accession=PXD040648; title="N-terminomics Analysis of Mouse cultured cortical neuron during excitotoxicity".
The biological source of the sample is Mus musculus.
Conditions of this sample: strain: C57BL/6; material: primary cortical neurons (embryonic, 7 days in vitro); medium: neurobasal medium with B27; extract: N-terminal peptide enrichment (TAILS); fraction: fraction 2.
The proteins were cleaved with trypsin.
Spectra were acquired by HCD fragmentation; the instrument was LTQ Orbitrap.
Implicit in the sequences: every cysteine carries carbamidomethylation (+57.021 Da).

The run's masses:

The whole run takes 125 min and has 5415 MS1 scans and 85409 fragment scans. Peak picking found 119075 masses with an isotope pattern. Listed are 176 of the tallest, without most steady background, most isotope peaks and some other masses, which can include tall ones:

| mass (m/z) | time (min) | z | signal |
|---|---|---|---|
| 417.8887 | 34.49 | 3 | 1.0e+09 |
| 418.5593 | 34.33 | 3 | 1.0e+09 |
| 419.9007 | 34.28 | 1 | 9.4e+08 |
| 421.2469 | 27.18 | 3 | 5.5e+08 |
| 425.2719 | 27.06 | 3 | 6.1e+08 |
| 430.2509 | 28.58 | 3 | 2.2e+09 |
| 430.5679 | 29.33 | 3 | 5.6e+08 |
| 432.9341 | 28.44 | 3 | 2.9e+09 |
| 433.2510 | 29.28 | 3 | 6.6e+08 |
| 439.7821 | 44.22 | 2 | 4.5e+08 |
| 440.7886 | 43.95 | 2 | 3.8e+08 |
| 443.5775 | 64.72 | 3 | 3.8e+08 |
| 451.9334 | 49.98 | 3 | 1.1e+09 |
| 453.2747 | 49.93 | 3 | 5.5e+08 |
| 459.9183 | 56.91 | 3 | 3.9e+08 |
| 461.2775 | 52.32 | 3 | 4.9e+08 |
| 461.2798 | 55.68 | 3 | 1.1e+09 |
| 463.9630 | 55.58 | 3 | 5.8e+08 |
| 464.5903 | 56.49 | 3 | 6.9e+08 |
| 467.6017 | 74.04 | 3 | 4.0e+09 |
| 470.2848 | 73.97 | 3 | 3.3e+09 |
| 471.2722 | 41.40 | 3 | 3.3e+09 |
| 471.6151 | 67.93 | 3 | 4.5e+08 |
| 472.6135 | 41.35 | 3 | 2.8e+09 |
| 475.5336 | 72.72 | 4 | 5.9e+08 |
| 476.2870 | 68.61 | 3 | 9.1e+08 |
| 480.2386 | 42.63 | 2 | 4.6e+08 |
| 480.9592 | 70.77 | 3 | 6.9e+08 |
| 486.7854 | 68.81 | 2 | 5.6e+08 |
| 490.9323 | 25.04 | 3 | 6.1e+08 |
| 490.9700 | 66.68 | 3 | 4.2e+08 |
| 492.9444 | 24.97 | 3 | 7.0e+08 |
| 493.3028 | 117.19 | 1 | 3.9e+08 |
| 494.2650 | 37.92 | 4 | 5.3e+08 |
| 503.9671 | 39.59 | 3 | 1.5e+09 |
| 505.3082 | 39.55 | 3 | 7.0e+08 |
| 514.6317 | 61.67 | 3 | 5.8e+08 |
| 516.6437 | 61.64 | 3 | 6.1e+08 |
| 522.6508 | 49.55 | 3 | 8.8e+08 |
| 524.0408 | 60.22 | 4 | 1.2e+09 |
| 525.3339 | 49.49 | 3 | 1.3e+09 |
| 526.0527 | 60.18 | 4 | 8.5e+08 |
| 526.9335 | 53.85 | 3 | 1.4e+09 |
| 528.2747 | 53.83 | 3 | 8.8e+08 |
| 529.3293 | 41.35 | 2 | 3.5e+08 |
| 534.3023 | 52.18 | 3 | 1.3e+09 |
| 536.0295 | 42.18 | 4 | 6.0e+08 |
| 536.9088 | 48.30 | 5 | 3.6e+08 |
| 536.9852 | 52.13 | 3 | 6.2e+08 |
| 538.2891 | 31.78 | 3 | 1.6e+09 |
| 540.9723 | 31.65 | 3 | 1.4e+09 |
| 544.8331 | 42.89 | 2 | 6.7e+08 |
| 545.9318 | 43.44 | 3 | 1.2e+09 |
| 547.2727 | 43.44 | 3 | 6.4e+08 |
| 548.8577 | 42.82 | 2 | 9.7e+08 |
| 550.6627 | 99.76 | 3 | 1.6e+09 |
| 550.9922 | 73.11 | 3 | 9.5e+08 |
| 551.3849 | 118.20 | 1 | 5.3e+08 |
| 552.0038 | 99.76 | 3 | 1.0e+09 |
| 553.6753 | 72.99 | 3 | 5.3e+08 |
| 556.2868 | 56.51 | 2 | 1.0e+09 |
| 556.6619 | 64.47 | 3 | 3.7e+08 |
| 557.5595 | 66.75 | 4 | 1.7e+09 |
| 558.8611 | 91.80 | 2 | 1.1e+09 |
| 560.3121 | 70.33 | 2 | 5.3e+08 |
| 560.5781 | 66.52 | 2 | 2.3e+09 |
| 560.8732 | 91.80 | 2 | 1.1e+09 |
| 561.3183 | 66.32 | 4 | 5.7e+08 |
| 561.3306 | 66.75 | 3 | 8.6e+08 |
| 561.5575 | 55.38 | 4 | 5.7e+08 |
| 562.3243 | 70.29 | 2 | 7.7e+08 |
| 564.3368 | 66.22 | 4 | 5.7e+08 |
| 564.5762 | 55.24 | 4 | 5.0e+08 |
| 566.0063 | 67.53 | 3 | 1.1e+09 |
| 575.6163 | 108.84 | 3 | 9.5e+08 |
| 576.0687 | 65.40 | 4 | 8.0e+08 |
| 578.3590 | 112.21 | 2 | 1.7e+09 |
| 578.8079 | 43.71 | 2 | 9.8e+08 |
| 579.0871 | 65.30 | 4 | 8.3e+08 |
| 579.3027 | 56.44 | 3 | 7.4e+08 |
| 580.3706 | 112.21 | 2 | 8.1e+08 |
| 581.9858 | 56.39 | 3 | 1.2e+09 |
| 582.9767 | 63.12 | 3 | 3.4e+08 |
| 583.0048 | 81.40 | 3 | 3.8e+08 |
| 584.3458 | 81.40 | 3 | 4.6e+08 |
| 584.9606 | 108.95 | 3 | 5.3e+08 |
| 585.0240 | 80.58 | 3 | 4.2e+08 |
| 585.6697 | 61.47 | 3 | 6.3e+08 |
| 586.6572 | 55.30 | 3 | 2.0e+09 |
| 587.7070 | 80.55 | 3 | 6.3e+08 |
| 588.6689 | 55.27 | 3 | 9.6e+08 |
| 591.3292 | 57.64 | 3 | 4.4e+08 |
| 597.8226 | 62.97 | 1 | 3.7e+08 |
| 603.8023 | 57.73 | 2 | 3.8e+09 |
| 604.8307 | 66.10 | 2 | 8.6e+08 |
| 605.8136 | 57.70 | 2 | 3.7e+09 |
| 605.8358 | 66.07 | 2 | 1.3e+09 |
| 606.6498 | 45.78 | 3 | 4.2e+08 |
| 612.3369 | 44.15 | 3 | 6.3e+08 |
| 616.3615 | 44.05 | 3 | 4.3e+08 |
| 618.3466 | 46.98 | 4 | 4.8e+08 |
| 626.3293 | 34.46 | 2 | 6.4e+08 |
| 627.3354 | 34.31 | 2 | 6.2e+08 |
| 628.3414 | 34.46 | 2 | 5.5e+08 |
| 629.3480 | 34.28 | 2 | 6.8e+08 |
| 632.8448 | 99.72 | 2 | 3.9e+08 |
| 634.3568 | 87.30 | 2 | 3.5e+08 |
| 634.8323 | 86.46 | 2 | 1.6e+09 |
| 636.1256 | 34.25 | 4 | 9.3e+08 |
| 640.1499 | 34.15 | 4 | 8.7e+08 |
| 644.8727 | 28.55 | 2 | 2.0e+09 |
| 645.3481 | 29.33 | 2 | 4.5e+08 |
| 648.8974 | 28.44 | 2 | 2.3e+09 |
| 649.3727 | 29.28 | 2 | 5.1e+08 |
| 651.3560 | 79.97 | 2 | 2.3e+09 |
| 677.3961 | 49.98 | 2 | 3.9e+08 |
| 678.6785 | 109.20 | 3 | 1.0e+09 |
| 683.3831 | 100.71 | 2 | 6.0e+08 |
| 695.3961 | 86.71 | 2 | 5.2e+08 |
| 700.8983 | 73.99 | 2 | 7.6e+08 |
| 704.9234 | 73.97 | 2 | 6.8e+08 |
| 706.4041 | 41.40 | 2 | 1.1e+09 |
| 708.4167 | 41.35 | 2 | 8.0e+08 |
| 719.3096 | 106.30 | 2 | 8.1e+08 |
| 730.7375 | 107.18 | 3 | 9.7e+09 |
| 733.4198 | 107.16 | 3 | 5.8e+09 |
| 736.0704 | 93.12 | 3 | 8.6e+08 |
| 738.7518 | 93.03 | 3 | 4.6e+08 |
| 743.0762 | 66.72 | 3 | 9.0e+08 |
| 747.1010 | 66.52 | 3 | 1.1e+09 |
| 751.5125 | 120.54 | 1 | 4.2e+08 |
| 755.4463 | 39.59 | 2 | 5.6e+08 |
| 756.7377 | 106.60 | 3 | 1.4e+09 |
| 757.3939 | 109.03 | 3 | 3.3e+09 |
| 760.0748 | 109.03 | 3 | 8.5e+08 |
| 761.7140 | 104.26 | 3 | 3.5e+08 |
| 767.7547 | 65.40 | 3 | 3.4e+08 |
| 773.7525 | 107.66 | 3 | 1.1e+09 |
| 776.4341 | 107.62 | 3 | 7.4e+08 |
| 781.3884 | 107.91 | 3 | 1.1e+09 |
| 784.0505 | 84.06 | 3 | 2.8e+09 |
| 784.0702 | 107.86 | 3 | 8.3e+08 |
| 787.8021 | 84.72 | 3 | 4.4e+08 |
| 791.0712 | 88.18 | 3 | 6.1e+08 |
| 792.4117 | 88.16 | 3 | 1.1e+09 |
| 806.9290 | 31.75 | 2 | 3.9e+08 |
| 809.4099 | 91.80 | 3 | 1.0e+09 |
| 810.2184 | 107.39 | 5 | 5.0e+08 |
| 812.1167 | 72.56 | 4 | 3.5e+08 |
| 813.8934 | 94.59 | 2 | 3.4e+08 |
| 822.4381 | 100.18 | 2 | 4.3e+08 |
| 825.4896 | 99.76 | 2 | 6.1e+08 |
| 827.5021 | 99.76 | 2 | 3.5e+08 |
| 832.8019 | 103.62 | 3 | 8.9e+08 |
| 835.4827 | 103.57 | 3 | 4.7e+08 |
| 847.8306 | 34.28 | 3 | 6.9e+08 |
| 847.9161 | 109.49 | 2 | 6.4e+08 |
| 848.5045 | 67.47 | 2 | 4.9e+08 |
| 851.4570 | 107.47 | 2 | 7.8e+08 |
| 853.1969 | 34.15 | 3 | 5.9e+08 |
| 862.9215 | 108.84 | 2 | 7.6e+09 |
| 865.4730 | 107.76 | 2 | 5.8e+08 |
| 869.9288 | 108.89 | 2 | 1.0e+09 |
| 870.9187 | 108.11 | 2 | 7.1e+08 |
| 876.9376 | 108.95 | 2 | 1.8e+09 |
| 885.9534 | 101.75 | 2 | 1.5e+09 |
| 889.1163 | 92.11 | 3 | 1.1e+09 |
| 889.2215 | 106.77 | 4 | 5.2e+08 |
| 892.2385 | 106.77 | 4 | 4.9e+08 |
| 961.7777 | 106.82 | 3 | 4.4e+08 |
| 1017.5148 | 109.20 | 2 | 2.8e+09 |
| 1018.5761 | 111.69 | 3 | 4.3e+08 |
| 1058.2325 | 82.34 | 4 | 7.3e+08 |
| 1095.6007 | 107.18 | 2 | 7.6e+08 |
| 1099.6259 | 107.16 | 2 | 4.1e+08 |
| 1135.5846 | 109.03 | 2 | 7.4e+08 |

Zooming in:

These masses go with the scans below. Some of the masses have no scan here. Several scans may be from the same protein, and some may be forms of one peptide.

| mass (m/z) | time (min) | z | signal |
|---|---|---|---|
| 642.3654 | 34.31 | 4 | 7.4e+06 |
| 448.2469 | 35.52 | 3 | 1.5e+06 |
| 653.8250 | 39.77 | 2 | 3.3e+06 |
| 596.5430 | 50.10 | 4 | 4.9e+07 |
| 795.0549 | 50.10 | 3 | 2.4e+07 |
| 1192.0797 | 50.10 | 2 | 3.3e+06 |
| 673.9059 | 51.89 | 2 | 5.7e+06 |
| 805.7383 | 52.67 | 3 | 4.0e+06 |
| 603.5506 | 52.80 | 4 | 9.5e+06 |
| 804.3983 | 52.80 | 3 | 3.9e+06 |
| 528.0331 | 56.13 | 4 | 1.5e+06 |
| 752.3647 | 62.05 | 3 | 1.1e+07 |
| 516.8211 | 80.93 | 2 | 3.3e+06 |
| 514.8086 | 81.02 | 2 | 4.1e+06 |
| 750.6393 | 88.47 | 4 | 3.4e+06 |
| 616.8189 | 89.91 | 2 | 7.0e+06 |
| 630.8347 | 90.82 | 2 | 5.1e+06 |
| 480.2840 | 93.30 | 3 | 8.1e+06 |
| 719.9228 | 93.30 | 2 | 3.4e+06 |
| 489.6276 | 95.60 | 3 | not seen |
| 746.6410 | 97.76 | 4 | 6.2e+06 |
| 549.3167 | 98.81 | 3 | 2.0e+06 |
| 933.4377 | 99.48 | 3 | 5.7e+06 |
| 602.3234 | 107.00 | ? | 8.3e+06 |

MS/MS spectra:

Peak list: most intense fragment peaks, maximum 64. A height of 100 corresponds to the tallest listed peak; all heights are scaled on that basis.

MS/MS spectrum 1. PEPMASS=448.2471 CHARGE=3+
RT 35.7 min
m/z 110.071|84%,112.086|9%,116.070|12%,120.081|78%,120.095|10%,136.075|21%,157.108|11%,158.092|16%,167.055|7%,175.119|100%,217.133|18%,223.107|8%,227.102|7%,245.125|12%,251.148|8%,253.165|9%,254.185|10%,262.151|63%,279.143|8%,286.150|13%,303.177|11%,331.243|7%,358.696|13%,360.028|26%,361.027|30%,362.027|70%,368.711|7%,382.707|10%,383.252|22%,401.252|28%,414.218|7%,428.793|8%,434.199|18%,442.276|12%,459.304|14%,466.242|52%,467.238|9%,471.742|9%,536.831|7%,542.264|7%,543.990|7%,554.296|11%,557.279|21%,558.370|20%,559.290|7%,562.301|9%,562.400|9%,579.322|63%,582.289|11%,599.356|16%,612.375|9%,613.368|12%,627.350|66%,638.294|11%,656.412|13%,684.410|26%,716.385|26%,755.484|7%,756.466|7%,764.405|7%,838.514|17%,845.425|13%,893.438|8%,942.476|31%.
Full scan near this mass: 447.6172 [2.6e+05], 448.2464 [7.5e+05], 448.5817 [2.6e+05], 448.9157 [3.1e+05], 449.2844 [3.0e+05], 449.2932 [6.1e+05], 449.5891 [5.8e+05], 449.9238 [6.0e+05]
Call: K(me2)PFPEHLYQR (leaning, 80%) / (me2)-KPFPEHLYQR (doubtful, 10%)
Marked peaks, assuming the first:
175.119 → y1
303.177 → y2
466.242 → y3
579.322 → y4
716.385 → y5
358.696 → y5++
845.425 → y6
942.476 → y7
471.742 → y7++
254.185 → b2
401.252 → b3
627.350 → b5
764.405 → b6
382.707 → b6++
157.108 → y1-H2O
158.092 → y1-NH3
286.150 → y2-NH3
562.301 → y4-NH3
599.356 → a5
227.102 → internal PE
251.148 → internal HL
110.071 → Imm-H
112.086 → Imm-R-NH3
120.081 → Imm-F
136.075 → Imm-Y

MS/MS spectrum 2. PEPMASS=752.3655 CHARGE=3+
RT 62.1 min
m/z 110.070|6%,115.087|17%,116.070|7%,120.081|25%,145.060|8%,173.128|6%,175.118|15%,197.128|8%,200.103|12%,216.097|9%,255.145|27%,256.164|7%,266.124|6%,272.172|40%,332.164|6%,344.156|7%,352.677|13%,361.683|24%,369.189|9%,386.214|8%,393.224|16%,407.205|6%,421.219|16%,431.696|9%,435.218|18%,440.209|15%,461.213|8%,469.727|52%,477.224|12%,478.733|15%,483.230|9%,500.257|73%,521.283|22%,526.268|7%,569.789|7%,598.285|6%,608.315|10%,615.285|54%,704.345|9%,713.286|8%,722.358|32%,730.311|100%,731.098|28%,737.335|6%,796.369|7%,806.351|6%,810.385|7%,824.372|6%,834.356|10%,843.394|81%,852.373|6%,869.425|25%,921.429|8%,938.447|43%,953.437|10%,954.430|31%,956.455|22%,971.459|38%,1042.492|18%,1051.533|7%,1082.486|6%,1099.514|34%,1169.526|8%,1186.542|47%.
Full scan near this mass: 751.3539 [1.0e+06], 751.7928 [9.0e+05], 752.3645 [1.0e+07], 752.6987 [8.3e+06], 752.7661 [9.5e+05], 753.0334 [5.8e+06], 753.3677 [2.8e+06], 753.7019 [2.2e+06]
Call: (me2)-NLHQSNFSLSGAQIDDNNPR (fairly confident, 90%)
Marked peaks:
175.118 → y1
272.172 → y2
386.214 → y3
500.257 → y4
615.285 → y5
730.311 → y6
843.394 → y7
971.459 → y8
1042.492 → y9
1099.514 → y10
1186.542 → y11
256.164 → b2
393.224 → b3
521.283 → b4
608.315 → b5
722.358 → b6
361.683 → b6++
869.425 → b7
435.218 → b7++
956.455 → b8
478.733 → b8++
255.145 → y2-NH3
369.189 → y3-NH3
483.230 → y4-NH3
713.286 → y6-NH3
953.437 → y8-H2O
954.430 → y8-NH3
477.224 → y8-H2O++
1082.486 → y10-NH3
1169.526 → y11-NH3
704.345 → b6-H2O
352.677 → b6-H2O++
938.447 → b8-H2O
469.727 → b8-H2O++
1051.533 → b9-H2O
526.268 → b9-H2O++
569.789 → b10-H2O++
115.087 → a1
145.060 → internal SG
200.103 → internal AQ
216.097 → internal QS
266.124 → internal HQ
344.156 → internal SGAQ
110.070 → Imm-H
120.081 → Imm-F

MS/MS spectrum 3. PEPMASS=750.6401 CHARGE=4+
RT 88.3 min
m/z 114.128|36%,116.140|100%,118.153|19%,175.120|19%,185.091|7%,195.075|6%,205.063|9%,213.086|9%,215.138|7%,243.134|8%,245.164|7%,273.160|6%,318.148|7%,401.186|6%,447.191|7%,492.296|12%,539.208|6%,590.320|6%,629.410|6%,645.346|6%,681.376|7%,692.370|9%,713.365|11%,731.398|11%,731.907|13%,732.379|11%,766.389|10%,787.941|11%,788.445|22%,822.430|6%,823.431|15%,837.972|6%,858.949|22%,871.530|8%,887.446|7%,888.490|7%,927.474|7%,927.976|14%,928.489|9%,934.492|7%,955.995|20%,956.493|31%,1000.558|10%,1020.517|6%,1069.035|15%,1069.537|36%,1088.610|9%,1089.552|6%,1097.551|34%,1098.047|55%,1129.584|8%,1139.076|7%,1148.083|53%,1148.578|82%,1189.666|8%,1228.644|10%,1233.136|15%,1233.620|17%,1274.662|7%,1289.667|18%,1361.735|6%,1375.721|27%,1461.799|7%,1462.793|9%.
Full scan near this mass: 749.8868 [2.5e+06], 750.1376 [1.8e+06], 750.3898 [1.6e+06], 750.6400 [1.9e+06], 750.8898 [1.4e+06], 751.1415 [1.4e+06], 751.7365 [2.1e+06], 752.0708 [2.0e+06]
Call: (me2+4)-ILEM(ox)GITGPEGHALSRPEELEAEAVFR (fairly confident, 90%)
Marked peaks:
175.120 → y1
492.296 → y4
692.370 → y6
934.492 → y8
823.431 → y14++
858.949 → y15++
927.474 → y16++
955.995 → y17++
1020.517 → y18++
1069.035 → y19++
1097.551 → y20++
1148.083 → y21++
1233.136 → y23++
822.430 → y23+++
1139.076 → y21-H2O++
788.445 → b7-H2O
118.153 → a1
318.148 → internal M(ox)GI
447.191 → internal LEM(ox)G
927.976 → y16++ isotope
956.493 → y17++ isotope
1069.537 → y19++ isotope
1098.047 → y20++ isotope
1148.578 → y21++ isotope

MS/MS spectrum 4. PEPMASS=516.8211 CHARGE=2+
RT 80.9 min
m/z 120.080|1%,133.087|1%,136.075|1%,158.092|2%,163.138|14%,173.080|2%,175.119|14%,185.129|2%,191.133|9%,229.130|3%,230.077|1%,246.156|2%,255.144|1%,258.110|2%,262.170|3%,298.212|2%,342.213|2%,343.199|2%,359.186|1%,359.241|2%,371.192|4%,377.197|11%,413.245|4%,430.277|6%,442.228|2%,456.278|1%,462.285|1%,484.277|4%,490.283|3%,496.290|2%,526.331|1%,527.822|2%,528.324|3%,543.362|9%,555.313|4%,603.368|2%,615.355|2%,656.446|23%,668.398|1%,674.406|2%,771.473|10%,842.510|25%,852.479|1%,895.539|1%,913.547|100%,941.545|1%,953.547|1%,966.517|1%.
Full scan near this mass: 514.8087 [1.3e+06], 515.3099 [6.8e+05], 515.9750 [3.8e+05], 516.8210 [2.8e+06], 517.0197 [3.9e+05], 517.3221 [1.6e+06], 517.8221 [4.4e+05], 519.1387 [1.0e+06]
Call: (me2+4)-SAADIIALAR (fairly confident, 90%)
Marked peaks:
175.119 → y1
246.156 → y2
359.241 → y3
430.277 → y4
543.362 → y5
656.446 → y6
771.473 → y7
842.510 → y8
913.547 → y9
191.133 → b2
262.170 → b3
377.197 → b4
490.283 → b5
603.368 → b6
674.406 → b7
158.092 → y1-NH3
229.130 → y2-NH3
342.213 → y3-NH3
526.331 → y5-NH3
895.539 → y9-H2O
359.186 → b4-H2O
163.138 → a2
462.285 → a5
185.129 → internal IA
258.110 → internal AAD
298.212 → internal IIA
371.192 → internal AADI

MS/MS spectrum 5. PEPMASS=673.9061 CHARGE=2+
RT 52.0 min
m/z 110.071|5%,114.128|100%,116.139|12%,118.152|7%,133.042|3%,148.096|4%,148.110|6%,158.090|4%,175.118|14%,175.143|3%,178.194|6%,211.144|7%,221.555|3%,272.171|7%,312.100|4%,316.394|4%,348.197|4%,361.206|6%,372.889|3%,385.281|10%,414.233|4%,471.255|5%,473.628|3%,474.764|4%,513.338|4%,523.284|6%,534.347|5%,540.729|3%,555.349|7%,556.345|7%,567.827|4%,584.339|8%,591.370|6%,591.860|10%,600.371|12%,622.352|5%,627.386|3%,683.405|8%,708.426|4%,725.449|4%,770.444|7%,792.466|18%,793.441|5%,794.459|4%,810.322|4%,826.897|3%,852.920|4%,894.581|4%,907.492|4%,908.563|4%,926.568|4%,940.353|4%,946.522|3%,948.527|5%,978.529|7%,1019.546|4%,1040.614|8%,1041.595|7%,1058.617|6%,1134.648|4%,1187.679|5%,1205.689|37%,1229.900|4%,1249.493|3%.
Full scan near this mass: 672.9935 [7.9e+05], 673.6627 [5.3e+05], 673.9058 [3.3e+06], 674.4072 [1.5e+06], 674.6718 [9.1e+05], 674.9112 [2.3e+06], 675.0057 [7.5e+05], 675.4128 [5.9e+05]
Call: (me2)-LAK(me2)ADGIVSK(me2)NF (fairly confident, 90%)
Marked peaks:
523.284 → y4
622.352 → y5
792.466 → y7
907.492 → y8
978.529 → y9
1134.648 → y10
567.827 → y10++
1205.689 → y11
555.349 → b5
725.449 → b7
534.347 → b10++
591.370 → b11++
1187.679 → y11-H2O
708.426 → b7-NH3
114.128 → a1
414.233 → internal AK(me2)AD

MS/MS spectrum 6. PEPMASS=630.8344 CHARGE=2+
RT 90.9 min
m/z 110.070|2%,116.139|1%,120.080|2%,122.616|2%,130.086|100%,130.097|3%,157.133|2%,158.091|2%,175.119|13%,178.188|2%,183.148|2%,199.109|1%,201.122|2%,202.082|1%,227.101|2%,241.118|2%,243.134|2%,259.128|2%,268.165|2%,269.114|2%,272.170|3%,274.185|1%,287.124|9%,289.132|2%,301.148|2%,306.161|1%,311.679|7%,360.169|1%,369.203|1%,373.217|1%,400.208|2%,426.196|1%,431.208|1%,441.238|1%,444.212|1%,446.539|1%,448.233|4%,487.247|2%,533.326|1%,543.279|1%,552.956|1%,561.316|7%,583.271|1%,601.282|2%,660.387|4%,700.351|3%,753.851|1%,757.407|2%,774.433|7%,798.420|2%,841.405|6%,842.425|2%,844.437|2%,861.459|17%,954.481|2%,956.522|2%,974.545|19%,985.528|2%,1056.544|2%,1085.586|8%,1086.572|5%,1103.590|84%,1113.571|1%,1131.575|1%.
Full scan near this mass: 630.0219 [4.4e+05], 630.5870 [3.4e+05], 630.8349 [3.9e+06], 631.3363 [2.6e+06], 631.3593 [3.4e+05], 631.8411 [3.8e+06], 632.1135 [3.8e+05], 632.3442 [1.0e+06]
Call: (me2)-EELSNVLAAMR (fairly confident, 90%)
Marked peaks:
175.119 → y1
306.161 → y2
448.233 → y4
561.316 → y5
660.387 → y6
774.433 → y7
861.459 → y8
974.545 → y9
1103.590 → y10
287.124 → b2
400.208 → b3
601.282 → b5
700.351 → b6
158.091 → y1-NH3
289.132 → y2-NH3
360.169 → y3-NH3
431.208 → y4-NH3
757.407 → y7-NH3
844.437 → y8-NH3
1085.586 → y10-H2O
1086.572 → y10-NH3
269.114 → b2-H2O
583.271 → b5-H2O
130.086 → a1
259.128 → a2
201.122 → internal LS
202.082 → internal SN
243.134 → internal EL
301.148 → internal SNV
444.212 → internal ELSN

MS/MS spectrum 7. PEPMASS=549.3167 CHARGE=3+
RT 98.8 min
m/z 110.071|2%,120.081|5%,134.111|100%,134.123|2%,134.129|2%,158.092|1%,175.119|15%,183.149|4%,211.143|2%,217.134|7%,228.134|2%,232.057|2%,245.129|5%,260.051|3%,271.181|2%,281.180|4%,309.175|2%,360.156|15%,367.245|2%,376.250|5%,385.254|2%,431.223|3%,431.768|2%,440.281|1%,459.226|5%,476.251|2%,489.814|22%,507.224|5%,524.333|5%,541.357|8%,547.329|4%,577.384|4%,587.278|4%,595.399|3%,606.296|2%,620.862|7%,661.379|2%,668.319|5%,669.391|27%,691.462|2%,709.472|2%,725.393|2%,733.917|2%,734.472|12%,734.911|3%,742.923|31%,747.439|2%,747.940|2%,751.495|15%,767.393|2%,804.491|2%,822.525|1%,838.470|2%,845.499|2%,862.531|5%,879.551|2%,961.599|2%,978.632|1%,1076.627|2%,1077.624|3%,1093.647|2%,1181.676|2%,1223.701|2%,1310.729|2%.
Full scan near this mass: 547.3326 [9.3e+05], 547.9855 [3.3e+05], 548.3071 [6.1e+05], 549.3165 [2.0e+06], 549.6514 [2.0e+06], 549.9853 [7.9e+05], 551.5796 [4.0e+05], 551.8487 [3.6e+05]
Call: (me2+4)-EFPFDVQPIPLRR (fairly confident, 90%)
Marked peaks:
175.119 → y1
541.357 → y4
271.181 → y4++
751.495 → y6
376.250 → y6++
879.551 → y7
440.281 → y7++
489.814 → y8++
1093.647 → y9
547.329 → y9++
620.862 → y10++
669.391 → y11++
742.923 → y12++
309.175 → b2
668.319 → b5
767.393 → b6
158.092 → y1-NH3
524.333 → y4-NH3
734.472 → y6-NH3
862.531 → y7-NH3
431.768 → y7-NH3++
961.599 → y8-NH3
1076.627 → y9-NH3
1223.701 → y10-NH3
733.917 → y12-H2O++
134.111 → a1
281.180 → a2
183.149 → internal PI-CO
211.143 → internal PI
217.134 → internal FP-CO
228.134 → internal VQ
245.129 → internal FP
360.156 → internal PFD
367.245 → internal PLR
459.226 → internal PFDV
507.224 → internal FPFD
577.384 → internal PIPLR
587.278 → internal PFDVQ
120.081 → Imm-F
1077.624 → y9-NH3 isotope

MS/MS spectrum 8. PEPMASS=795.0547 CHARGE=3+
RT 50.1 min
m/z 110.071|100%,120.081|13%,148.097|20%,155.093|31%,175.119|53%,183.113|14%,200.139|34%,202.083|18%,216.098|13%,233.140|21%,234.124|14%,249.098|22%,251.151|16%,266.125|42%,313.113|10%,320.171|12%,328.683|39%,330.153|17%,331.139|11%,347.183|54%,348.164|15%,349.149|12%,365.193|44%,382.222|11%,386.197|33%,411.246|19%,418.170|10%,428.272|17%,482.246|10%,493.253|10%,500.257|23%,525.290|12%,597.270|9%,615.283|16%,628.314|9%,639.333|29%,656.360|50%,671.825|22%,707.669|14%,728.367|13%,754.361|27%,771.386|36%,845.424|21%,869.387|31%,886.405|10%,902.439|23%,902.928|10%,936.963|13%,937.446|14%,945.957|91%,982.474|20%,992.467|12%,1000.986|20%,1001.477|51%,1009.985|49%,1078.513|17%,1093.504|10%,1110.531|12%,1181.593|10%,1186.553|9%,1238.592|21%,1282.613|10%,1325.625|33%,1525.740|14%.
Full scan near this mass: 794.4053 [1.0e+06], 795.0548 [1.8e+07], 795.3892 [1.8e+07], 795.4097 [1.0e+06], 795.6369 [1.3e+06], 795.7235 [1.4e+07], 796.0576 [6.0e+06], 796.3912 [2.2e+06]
Call: NLHQSNFSLSGAQIDDNNPRR (confident, 99%)
Marked peaks:
175.119 → y1
428.272 → y3
656.360 → y5
328.683 → y5++
771.386 → y6
386.197 → y6++
886.405 → y7
500.257 → y8++
628.314 → y11++
671.825 → y12++
728.367 → y13++
845.424 → y15++
902.439 → y16++
945.957 → y17++
1009.985 → y18++
1078.513 → y19++
365.193 → b3
493.253 → b4
411.246 → y3-NH3
525.290 → y4-NH3
639.333 → y5-NH3
320.171 → y5-NH3++
754.361 → y6-NH3
869.387 → y7-NH3
982.474 → y8-NH3
1325.625 → y12-NH3
1525.740 → y14-NH3
937.446 → y17-NH3++
1000.986 → y18-H2O++
1001.477 → y18-NH3++
347.183 → b3-H2O
348.164 → b3-NH3
1110.531 → b10-H2O
1238.592 → b12-H2O
200.139 → a2
202.083 → internal SN
216.098 → internal QS
251.151 → internal LH
266.125 → internal HQ
331.139 → internal SNF-H2O
349.149 → internal SNF
482.246 → internal NNPR
110.071 → Imm-H
120.081 → Imm-F

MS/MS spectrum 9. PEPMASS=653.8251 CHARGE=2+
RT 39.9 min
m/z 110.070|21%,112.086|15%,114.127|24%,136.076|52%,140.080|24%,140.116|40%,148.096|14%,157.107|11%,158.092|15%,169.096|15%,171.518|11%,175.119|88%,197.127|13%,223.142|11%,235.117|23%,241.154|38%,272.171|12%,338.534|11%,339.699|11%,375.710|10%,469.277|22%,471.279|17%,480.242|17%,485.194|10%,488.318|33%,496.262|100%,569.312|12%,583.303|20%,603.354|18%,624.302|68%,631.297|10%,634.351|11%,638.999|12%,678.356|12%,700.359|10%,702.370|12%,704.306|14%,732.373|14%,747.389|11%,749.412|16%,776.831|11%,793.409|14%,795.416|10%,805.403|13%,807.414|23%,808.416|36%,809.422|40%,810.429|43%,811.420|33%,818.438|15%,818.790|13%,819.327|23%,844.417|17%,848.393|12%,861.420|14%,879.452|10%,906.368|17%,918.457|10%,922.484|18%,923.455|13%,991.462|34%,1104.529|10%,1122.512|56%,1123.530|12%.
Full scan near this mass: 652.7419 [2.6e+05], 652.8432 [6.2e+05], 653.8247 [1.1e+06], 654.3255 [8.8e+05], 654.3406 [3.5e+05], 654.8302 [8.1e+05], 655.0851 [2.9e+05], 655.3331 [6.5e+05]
Call: (me2)-RMGESDDSILR (fairly confident, 90%)
Marked peaks:
175.119 → y1
488.318 → y4
603.354 → y5
805.403 → y7
991.462 → y9
1122.512 → y10
704.306 → b6
819.327 → b7
906.368 → b8
157.107 → y1-H2O
158.092 → y1-NH3
700.359 → y6-H2O
112.086 → Imm-R-NH3

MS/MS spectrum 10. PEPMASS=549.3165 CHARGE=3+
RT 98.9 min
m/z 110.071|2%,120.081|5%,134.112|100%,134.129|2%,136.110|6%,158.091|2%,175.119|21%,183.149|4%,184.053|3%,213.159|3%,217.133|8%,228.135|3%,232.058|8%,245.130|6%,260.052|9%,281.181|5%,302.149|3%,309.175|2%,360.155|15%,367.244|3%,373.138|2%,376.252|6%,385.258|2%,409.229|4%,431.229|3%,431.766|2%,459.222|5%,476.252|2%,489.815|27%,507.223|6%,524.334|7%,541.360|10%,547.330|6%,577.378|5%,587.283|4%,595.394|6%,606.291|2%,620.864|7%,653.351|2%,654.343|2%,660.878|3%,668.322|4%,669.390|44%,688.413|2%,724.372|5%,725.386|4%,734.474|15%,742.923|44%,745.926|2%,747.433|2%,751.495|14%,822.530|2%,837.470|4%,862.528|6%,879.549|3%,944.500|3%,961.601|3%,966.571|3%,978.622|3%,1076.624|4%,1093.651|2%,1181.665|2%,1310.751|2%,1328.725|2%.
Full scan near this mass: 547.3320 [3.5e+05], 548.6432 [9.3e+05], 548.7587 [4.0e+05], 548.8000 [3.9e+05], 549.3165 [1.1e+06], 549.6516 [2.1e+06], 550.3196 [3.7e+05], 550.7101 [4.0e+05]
The same precursor as scan 7 and at about the same time. Recurring here: scan 7's y6++, y7, y8++, y9, y9++, y10++, y11++ and y12++.
Call: (me2+4)-EFPFDVQPIPLRR (fairly confident, 90%)
Marked peaks:
175.119 → y1
541.360 → y4
751.495 → y6
376.252 → y6++
879.549 → y7
978.622 → y8
489.815 → y8++
1093.651 → y9
547.330 → y9++
620.864 → y10++
669.390 → y11++
742.923 → y12++
309.175 → b2
668.322 → b5
158.091 → y1-NH3
524.334 → y4-NH3
734.474 → y6-NH3
862.528 → y7-NH3
431.766 → y7-NH3++
961.601 → y8-NH3
1076.624 → y9-NH3
660.878 → y11-NH3++
134.112 → a1
281.181 → a2
217.133 → internal FP-CO
228.135 → internal VQ
245.130 → internal FP
360.155 → internal PFD
367.244 → internal PLR
459.222 → internal PFDV
507.223 → internal FPFD
587.283 → internal PFDVQ
120.081 → Imm-F

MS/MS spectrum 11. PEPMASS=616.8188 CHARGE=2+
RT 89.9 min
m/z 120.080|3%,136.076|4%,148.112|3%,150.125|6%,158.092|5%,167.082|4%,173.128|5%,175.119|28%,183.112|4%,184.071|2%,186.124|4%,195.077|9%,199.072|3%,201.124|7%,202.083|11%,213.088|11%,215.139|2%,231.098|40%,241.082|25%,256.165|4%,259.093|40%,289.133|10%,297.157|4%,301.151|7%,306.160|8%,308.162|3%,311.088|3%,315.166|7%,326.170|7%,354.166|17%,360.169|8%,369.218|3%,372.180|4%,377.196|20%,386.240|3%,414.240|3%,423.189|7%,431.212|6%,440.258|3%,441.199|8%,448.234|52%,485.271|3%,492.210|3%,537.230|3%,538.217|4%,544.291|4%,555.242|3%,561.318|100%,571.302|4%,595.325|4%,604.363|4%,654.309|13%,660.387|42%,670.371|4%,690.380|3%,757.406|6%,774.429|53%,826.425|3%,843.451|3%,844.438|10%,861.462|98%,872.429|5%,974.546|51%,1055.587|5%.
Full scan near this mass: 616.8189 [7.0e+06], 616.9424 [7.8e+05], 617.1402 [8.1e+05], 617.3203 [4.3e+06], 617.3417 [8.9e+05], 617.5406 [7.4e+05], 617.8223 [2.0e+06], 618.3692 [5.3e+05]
Against scan 6, the neutral mass is about 28.03 Da lighter. Shared peaks include scan 6's y1, y2, y4, y5, y6, y7, y8 and y9. Shifted by that mass: that scan's b2 to 259.093, b3 to 372.180.
Call: EELSNVLAAMR (confident, 99%)
Marked peaks:
175.119 → y1
306.160 → y2
377.196 → y3
448.234 → y4
561.318 → y5
660.387 → y6
774.429 → y7
861.462 → y8
974.546 → y9
259.093 → b2
372.180 → b3
158.092 → y1-NH3
289.133 → y2-NH3
360.169 → y3-NH3
431.212 → y4-NH3
544.291 → y5-NH3
757.406 → y7-NH3
843.451 → y8-H2O
844.438 → y8-NH3
241.082 → b2-H2O
354.166 → b3-H2O
441.199 → b4-H2O
555.242 → b5-H2O
654.309 → b6-H2O
231.098 → a2
173.128 → internal LS-CO
183.112 → internal LS-H2O
184.071 → internal SN-H2O
201.124 → internal LS
202.083 → internal SN
256.165 → internal LAA
297.157 → internal LSN-H2O
301.151 → internal SNV
315.166 → internal LSN

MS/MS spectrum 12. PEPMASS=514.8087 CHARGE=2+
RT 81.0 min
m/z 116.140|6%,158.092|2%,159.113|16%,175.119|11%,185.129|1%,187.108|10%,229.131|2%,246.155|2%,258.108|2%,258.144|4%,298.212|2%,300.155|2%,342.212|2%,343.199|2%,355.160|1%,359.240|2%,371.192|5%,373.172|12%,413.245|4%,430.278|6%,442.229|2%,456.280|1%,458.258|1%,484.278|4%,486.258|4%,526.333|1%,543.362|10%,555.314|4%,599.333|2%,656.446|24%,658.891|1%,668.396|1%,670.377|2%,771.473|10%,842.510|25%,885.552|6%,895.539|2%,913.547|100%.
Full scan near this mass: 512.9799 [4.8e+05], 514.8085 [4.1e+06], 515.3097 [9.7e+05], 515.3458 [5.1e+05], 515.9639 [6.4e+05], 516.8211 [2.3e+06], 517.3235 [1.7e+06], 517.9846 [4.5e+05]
Against scan 4, this peptide measures about 4.02 Da lighter. Shared peaks include that scan's y2, y3, y4, y5, y6, y7, y8 and y9. Shifted by that mass: scan 4's b2 to 187.108, b3 to 258.144, b4 to 373.172, b5 to 486.258, b7 to 670.377.
Call: (me2)-SAADIIALAR (fairly confident, 90%)
Marked peaks:
175.119 → y1
246.155 → y2
359.240 → y3
430.278 → y4
543.362 → y5
656.446 → y6
771.473 → y7
842.510 → y8
913.547 → y9
187.108 → b2
258.144 → b3
373.172 → b4
486.258 → b5
670.377 → b7
158.092 → y1-NH3
229.131 → y2-NH3
342.212 → y3-NH3
526.333 → y5-NH3
895.539 → y9-H2O
355.160 → b4-H2O
159.113 → a2
458.258 → a5
185.129 → internal IA
258.108 → internal AAD
298.212 → internal IIA
300.155 → internal ADI
371.192 → internal AADI

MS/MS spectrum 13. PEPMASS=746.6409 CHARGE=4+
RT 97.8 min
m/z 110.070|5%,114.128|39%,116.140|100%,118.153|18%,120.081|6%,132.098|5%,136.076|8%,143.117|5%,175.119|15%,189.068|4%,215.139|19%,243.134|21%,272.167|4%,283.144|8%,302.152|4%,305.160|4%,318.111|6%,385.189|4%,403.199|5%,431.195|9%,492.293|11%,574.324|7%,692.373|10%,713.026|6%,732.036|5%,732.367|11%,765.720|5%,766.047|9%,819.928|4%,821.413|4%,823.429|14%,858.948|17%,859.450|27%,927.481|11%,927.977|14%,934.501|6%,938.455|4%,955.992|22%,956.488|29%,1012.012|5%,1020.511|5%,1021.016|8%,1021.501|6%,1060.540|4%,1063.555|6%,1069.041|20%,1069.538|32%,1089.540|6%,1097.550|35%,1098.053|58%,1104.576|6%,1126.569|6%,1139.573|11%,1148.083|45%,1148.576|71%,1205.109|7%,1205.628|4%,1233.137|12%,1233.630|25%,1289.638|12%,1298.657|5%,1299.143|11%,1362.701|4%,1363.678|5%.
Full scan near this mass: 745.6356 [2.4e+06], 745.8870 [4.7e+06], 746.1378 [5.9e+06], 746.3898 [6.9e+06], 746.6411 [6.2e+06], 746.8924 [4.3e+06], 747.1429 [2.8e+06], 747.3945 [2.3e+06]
Against scan 3, this peptide measures about 16.00 Da lighter. The peaks in common include scan 3's y15++, y16++, y17++, y18++, y19++, y20++, y21++ and y23++.
Call: (me2+4)-ILEMGITGPEGHALSRPEELEAEAVFR (fairly confident, 90%)
Marked peaks:
175.119 → y1
492.293 → y4
692.373 → y6
821.413 → y7
934.501 → y8
1063.555 → y9
1289.638 → y11
823.429 → y14++
858.948 → y15++
927.481 → y16++
955.992 → y17++
1020.511 → y18++
1069.041 → y19++
713.026 → y19+++
1097.550 → y20++
732.036 → y20+++
1148.083 → y21++
765.720 → y21+++
1233.137 → y23++
1298.657 → y24++
305.160 → y2-NH3
1012.012 → y18-NH3++
1139.573 → y21-NH3++
118.153 → a1
302.152 → internal MGI
318.111 → internal EMG
403.199 → internal MGIT
431.195 → internal LEMG
110.070 → Imm-H
120.081 → Imm-F
732.367 → y20+++ isotope
859.450 → y15++ isotope
927.977 → y16++ isotope
956.488 → y17++ isotope
1021.016 → y18++ isotope
1069.538 → y19++ isotope
1098.053 → y20++ isotope
1148.576 → y21++ isotope
1233.630 → y23++ isotope

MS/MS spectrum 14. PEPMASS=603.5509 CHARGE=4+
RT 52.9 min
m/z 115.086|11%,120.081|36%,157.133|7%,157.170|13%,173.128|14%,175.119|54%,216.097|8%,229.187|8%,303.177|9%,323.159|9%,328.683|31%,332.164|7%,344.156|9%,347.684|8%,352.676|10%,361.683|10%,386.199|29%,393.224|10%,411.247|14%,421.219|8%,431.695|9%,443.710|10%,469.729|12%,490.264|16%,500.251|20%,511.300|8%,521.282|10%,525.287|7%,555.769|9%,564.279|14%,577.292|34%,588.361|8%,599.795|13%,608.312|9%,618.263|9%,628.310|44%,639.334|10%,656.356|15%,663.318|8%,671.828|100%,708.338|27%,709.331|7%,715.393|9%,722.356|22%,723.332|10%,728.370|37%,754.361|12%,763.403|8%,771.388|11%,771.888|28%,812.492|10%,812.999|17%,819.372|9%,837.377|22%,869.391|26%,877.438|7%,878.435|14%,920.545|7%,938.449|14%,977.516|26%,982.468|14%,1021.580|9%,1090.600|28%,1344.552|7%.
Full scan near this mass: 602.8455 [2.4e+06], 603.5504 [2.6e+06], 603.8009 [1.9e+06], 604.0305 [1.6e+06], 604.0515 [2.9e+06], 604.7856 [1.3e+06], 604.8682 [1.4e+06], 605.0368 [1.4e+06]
Compared with scan 8, the neutral mass is about 28.03 Da heavier. Shared peaks include scan 8's y5, y5++, y6, y6++, y8++, y11++, y12++ and y13++. Shifted by that mass: scan 8's b3 to 393.224, b4 to 521.282.
Call: (me2)-NLHQSNFSLSGAQIDDNNPRR (fairly confident, 90%)
Marked peaks:
175.119 → y1
656.356 → y5
328.683 → y5++
771.388 → y6
386.199 → y6++
443.710 → y7++
500.251 → y8++
564.279 → y9++
599.795 → y10++
628.310 → y11++
671.828 → y12++
728.370 → y13++
771.888 → y14++
393.224 → b3
521.282 → b4
608.312 → b5
722.356 → b6
361.683 → b6++
763.403 → b14++
411.247 → y3-NH3
525.287 → y4-NH3
639.334 → y5-NH3
754.361 → y6-NH3
869.391 → y7-NH3
982.468 → y8-NH3
555.769 → y9-NH3++
663.318 → y12-NH3++
352.676 → b6-H2O++
938.449 → b8-H2O
469.729 → b8-H2O++
115.086 → a1
216.097 → internal QS
344.156 → internal SGAQ
120.081 → Imm-F

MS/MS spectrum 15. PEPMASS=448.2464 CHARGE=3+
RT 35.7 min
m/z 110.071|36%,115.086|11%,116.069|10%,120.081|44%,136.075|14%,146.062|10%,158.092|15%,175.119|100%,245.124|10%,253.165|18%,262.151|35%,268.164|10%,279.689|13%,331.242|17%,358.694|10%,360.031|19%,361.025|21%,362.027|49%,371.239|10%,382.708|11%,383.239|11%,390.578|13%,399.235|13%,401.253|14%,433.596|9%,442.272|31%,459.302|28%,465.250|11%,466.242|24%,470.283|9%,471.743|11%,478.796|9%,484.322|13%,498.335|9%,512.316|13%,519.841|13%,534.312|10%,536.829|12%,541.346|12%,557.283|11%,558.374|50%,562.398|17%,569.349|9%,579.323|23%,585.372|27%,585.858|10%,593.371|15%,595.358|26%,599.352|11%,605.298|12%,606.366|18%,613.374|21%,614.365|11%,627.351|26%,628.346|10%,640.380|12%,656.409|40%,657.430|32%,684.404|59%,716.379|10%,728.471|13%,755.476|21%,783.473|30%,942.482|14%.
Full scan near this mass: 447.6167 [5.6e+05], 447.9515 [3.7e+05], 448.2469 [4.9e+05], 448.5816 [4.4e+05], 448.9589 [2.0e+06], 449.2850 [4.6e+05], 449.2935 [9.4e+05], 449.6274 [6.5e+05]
Call: K(me2)PFPEHLYQR (leaning, 80%) / (me2)-KPFPEHLYQR (doubtful, 5%)
Marked peaks, assuming the first:
175.119 → y1
466.242 → y3
579.323 → y4
716.379 → y5
358.694 → y5++
942.482 → y7
471.743 → y7++
401.253 → b3
627.351 → b5
382.708 → b6++
158.092 → y1-NH3
383.239 → b3-H2O
599.352 → a5
110.071 → Imm-H
120.081 → Imm-F
136.075 → Imm-Y

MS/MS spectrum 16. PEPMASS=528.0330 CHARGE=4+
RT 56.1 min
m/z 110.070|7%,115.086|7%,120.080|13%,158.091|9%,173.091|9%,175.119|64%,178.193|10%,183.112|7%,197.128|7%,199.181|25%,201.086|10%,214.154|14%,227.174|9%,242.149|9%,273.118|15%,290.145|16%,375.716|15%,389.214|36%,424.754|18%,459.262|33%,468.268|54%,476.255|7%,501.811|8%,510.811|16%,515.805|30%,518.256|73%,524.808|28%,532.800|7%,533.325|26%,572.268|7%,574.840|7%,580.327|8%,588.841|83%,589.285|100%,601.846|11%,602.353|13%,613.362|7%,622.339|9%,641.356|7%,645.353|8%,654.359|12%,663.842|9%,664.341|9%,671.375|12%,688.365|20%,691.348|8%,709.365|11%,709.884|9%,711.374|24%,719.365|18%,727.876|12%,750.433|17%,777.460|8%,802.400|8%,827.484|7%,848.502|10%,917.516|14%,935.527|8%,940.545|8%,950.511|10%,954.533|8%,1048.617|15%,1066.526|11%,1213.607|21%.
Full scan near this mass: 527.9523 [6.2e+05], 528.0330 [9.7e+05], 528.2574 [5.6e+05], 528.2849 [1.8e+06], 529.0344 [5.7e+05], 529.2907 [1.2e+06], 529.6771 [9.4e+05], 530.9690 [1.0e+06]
Call: IIAAK(me2)DHASIQMNVAEVDR (leaning, 80%)
Marked peaks:
175.119 → y1
290.145 → y2
389.214 → y3
518.256 → y4
589.285 → y5
688.365 → y6
802.400 → y7
227.174 → b2
777.460 → b7
848.502 → b8
424.754 → b8++
935.527 → b9
468.268 → b9++
1048.617 → b10
524.808 → b10++
588.841 → b11++
654.359 → b12++
711.374 → b13++
158.091 → y1-NH3
273.118 → y2-NH3
572.268 → y5-NH3
917.516 → b9-H2O
459.262 → b9-H2O++
515.805 → b10-H2O++
580.327 → b11-NH3++
645.353 → b12-H2O++
199.181 → a2
173.091 → internal AE-CO
201.086 → internal AE
214.154 → internal IQ-CO
242.149 → internal IQ
110.070 → Imm-H

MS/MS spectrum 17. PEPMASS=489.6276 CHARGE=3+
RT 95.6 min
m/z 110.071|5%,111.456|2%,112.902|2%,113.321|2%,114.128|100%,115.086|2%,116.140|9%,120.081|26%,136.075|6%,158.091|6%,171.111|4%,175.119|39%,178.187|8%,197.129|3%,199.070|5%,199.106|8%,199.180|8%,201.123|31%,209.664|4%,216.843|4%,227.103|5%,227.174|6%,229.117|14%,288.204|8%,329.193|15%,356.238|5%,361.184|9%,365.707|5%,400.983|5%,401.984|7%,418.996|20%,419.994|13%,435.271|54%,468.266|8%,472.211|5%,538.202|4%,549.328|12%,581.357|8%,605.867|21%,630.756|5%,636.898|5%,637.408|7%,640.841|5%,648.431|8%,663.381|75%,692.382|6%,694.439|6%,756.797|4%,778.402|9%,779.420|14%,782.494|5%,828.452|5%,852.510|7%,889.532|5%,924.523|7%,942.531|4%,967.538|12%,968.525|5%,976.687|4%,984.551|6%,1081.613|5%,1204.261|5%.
Call: (me2)-IDILDSALLRPGR (fairly confident, 90%)
Marked peaks:
175.119 → y1
329.193 → y3
356.238 → y6++
782.494 → y7
435.271 → y8++
984.551 → y9
549.328 → y10++
605.867 → y11++
663.381 → y12++
158.091 → y1-NH3
468.266 → y4-NH3
581.357 → y5-NH3
694.439 → y6-NH3
852.510 → y8-NH3
967.538 → y9-NH3
114.128 → a1
199.180 → internal IL-CO
201.123 → internal DI-CO
227.174 → internal IL
229.117 → internal DI

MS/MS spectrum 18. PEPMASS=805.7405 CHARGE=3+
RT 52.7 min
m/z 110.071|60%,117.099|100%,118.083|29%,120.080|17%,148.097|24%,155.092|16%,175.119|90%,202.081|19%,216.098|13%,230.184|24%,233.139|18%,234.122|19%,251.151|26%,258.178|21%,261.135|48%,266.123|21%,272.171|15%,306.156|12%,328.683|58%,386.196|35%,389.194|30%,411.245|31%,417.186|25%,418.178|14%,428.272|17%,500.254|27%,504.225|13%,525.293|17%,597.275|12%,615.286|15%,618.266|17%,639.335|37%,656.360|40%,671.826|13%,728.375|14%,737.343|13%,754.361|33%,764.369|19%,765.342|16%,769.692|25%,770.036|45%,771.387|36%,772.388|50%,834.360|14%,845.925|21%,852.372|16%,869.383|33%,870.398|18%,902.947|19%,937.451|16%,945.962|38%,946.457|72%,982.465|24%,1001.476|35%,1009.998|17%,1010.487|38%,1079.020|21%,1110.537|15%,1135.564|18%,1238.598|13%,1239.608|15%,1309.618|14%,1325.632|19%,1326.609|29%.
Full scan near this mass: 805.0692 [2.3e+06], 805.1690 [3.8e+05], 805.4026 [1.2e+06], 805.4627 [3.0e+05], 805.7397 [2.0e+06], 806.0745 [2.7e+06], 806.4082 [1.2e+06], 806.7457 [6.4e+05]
Compared with scan 8, the neutral mass is about 32.06 Da heavier. Shared peaks include scan 8's y5++, y6, y6++, y8++, y12++, y13++, y17++ and y18++.
Call: (me2+4)-NLHQSNFSLSGAQIDDNNPRR (fairly confident, 90%)
Marked peaks:
175.119 → y1
428.272 → y3
656.360 → y5
328.683 → y5++
771.387 → y6
386.196 → y6++
500.254 → y8++
671.826 → y12++
728.375 → y13++
945.962 → y17++
1009.998 → y18++
937.451 → b17++
411.245 → y3-NH3
525.293 → y4-NH3
639.335 → y5-NH3
754.361 → y6-NH3
869.383 → y7-NH3
982.465 → y8-NH3
1110.537 → y9-NH3
1238.598 → y11-NH3
1325.632 → y12-NH3
1001.476 → y18-NH3++
202.081 → internal SN
216.098 → internal QS
251.151 → internal LH
266.123 → internal HQ
110.071 → Imm-H
120.080 → Imm-F
946.457 → y17++ isotope
1239.608 → y11-NH3 isotope

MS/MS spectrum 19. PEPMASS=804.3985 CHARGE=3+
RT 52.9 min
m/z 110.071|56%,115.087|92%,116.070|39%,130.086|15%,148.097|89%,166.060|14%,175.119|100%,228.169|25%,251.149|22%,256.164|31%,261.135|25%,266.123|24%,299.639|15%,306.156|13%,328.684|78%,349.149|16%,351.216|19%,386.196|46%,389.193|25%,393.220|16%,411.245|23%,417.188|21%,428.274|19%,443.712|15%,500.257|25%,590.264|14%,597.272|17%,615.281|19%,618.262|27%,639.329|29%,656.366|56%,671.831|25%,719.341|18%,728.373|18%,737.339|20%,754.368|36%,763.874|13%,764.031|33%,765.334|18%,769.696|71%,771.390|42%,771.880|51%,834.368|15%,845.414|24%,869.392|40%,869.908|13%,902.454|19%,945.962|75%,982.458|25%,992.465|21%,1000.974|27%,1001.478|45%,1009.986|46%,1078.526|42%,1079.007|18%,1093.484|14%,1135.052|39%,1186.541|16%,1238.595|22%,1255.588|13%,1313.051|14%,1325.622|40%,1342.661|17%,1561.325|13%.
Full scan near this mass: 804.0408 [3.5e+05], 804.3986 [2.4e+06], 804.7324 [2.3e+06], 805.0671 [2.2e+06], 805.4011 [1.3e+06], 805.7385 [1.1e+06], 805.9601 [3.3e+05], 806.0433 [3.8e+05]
The same neutral mass as scan 14, in a different charge state and at about the same time. Recurring here: scan 14's y5++, y6, y6++, y7++, y8++, y12++, y13++ and y14++.
Call: (me2)-NLHQSNFSLSGAQIDDNNPRR (fairly confident, 90%)
Marked peaks:
175.119 → y1
428.274 → y3
656.366 → y5
328.684 → y5++
771.390 → y6
386.196 → y6++
443.712 → y7++
500.257 → y8++
1342.661 → y12
671.831 → y12++
728.373 → y13++
771.880 → y14++
845.414 → y15++
902.454 → y16++
945.962 → y17++
1009.986 → y18++
1078.526 → y19++
1135.052 → y20++
256.164 → b2
393.220 → b3
992.465 → b18++
411.245 → y3-NH3
639.329 → y5-NH3
754.368 → y6-NH3
869.392 → y7-NH3
982.458 → y8-NH3
1238.595 → y11-NH3
1325.622 → y12-NH3
1000.974 → y18-H2O++
1001.478 → y18-NH3++
869.908 → b16-NH3++
115.087 → a1
228.169 → a2
251.149 → internal LH
110.071 → Imm-H

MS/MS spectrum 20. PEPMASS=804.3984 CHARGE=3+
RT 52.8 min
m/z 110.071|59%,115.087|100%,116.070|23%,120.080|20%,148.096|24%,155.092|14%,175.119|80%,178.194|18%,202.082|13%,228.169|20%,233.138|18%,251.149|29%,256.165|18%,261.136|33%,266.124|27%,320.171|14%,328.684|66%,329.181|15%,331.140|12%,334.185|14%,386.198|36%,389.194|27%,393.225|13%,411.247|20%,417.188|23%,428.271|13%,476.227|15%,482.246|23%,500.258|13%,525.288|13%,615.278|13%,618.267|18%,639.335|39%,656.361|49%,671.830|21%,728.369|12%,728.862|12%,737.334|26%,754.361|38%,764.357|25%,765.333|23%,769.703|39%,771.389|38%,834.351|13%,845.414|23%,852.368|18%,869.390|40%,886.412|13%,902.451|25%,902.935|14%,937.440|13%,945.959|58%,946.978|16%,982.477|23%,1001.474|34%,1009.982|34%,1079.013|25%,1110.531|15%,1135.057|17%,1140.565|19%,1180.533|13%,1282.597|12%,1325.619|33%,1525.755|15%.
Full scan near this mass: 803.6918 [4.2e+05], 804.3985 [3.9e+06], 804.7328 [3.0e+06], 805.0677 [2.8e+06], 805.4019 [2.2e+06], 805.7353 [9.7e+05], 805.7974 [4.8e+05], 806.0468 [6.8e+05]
The same precursor as scan 19 and at about the same time. Shared peaks include that scan's y8++, y12++, y13++, y15++, y16++, y17++, y18++ and y20++.
Call: (me2)-NLHQSNFSLSGAQIDDNNPRR (fairly confident, 90%)
Marked peaks:
175.119 → y1
428.271 → y3
656.361 → y5
328.684 → y5++
771.389 → y6
386.198 → y6++
886.412 → y7
500.258 → y8++
671.830 → y12++
728.369 → y13++
845.414 → y15++
902.451 → y16++
945.959 → y17++
1009.982 → y18++
1135.057 → y20++
256.165 → b2
393.225 → b3
1525.755 → b14
411.247 → y3-NH3
525.288 → y4-NH3
639.335 → y5-NH3
320.171 → y5-NH3++
754.361 → y6-NH3
869.390 → y7-NH3
982.477 → y8-NH3
1110.531 → y9-NH3
1325.619 → y12-NH3
937.440 → y17-NH3++
1001.474 → y18-NH3++
115.087 → a1
228.169 → a2
202.082 → internal SN
251.149 → internal LH
266.124 → internal HQ
329.181 → internal LSGA
482.246 → internal NNPR
110.071 → Imm-H
120.080 → Imm-F

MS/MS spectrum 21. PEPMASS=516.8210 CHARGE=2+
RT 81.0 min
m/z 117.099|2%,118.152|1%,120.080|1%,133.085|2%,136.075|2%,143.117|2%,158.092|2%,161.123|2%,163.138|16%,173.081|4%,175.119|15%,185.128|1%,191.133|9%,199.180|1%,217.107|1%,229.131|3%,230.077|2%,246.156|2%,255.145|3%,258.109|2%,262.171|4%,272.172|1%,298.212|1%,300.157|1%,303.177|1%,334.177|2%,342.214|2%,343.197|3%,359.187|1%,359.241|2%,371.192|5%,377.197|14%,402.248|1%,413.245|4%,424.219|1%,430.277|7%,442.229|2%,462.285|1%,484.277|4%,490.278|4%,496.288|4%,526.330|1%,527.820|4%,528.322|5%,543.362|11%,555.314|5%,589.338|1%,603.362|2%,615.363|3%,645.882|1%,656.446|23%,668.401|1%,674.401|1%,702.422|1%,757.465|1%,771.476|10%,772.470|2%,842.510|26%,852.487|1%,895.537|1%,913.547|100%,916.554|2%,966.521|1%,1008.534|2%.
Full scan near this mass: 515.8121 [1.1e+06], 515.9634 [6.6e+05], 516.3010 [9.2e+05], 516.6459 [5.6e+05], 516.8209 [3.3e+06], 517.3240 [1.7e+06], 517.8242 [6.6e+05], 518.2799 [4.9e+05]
The same precursor as scan 4 and at about the same time. The peaks in common include scan 4's y2, y3, y4, y5, y6, y7, y8 and y9.
Call: (me2+4)-SAADIIALAR (fairly confident, 90%)
Marked peaks:
175.119 → y1
246.156 → y2
359.241 → y3
430.277 → y4
543.362 → y5
656.446 → y6
771.476 → y7
842.510 → y8
913.547 → y9
191.133 → b2
262.171 → b3
377.197 → b4
490.278 → b5
603.362 → b6
674.401 → b7
158.092 → y1-NH3
229.131 → y2-NH3
342.214 → y3-NH3
526.330 → y5-NH3
895.537 → y9-H2O
359.187 → b4-H2O
163.138 → a2
462.285 → a5
185.128 → internal IA
258.109 → internal AAD
298.212 → internal IIA
300.157 → internal ADI
371.192 → internal AADI

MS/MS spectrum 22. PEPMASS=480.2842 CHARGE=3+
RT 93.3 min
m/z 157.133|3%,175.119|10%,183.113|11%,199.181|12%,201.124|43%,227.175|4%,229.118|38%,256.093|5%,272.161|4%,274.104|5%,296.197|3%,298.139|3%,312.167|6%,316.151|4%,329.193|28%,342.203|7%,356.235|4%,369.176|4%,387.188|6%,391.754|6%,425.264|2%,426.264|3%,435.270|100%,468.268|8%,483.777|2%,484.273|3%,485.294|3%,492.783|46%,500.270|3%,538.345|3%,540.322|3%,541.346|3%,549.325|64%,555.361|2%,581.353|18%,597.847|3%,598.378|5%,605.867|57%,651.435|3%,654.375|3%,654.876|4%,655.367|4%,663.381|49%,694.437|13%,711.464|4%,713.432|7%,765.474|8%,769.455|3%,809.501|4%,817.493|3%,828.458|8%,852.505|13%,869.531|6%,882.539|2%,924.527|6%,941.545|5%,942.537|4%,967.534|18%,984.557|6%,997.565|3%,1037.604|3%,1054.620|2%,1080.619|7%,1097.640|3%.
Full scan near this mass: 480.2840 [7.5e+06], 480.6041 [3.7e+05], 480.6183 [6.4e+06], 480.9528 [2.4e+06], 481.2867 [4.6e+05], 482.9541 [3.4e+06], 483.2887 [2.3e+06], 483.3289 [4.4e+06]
Compared with scan 17, the neutral mass is about 28.03 Da lighter. Shared peaks include that scan's y1, y3, y6++, y8++, y9, y10++, y11++ and y12++.
Call: IDILDSALLRPGR (confident, 99%)
Marked peaks:
175.119 → y1
329.193 → y3
485.294 → y4
598.378 → y5
711.464 → y6
356.235 → y6++
391.754 → y7++
869.531 → y8
435.270 → y8++
984.557 → y9
492.783 → y9++
1097.640 → y10
549.325 → y10++
605.867 → y11++
663.381 → y12++
229.118 → b2
342.203 → b3
312.167 → y3-NH3
468.268 → y4-NH3
581.353 → y5-NH3
694.437 → y6-NH3
765.474 → y7-NH3
852.505 → y8-NH3
426.264 → y8-H2O++
967.534 → y9-NH3
483.777 → y9-H2O++
484.273 → y9-NH3++
1080.619 → y10-NH3
540.322 → y10-H2O++
654.375 → y12-H2O++
201.124 → a2
199.181 → internal IL-CO
227.175 → internal IL
256.093 → internal DSA-H2O
272.161 → internal SAL
274.104 → internal DSA
298.139 → internal LDS-H2O
316.151 → internal LDS
387.188 → internal LDSA
654.876 → y12-H2O++ isotope

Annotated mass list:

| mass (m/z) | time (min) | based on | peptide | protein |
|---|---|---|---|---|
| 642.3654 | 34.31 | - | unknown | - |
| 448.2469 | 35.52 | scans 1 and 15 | K(me2)PFPEHLYQR (site uncertain) | Crmp1 |
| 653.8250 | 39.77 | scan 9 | (me2)-RMGESDDSILR | Rps21 |
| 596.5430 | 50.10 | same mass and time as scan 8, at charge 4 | NLHQSNFSLSGAQIDDNNPRR | Crmp1 |
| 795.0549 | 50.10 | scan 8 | NLHQSNFSLSGAQIDDNNPRR | Crmp1 |
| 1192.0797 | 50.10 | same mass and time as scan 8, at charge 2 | NLHQSNFSLSGAQIDDNNPRR | Crmp1 |
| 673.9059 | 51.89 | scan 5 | (me2)-LAK(me2)ADGIVSK(me2)NF | Rps21 |
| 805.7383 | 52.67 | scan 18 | (me2+4)-NLHQSNFSLSGAQIDDNNPRR | Crmp1 |
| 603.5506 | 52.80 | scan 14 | (me2)-NLHQSNFSLSGAQIDDNNPRR | Crmp1 |
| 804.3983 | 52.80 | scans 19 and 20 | (me2)-NLHQSNFSLSGAQIDDNNPRR | Crmp1 |
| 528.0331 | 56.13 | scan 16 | IIAAK(me2)DHASIQMNVAEVDR (uncertain) | Rps21, if the peptide is right |
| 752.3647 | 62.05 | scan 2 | (me2)-NLHQSNFSLSGAQIDDNNPR | Crmp1 |
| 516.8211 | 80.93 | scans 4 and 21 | (me2+4)-SAADIIALAR | Crmp1 |
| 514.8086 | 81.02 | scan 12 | (me2)-SAADIIALAR | Crmp1 |
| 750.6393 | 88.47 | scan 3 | (me2+4)-ILEM(ox)GITGPEGHALSRPEELEAEAVFR | Crmp1 |
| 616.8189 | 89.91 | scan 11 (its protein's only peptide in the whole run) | EELSNVLAAMR | Rpl36 (rests on one peptide) |
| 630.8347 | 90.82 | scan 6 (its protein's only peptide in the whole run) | (me2)-EELSNVLAAMR | Rpl36 (rests on one peptide) |
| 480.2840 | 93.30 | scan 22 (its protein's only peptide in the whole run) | IDILDSALLRPGR | Psmc5 (rests on one peptide) |
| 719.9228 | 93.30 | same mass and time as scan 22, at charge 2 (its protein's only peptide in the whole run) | IDILDSALLRPGR | Psmc5 (rests on one peptide) |
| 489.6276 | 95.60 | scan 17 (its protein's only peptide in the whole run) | (me2)-IDILDSALLRPGR | Psmc5 (rests on one peptide) |
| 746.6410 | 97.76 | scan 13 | (me2+4)-ILEMGITGPEGHALSRPEELEAEAVFR | Crmp1 |
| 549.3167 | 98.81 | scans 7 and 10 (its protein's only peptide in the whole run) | (me2+4)-EFPFDVQPIPLRR | Aida (rests on one peptide) |
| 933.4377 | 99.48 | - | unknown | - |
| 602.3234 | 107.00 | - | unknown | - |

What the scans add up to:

- Scans 1, 2, 3, 4, 8, 12, 13, 14, 15, 18, 19, 20 and 21: 5 peptides of Dihydropyrimidinase-related protein 1 (Crmp1, P97427). These scans cover residues 212-238, 259-268, 472-481 and 533-553 of its 572 residues.
- Scans 5 and 9: 2 peptides of Small ribosomal subunit protein eS21 (Rps21, Q9CQR2). These scans cover residues 61-83 of its 83 residues. Scan 16 may belong here too.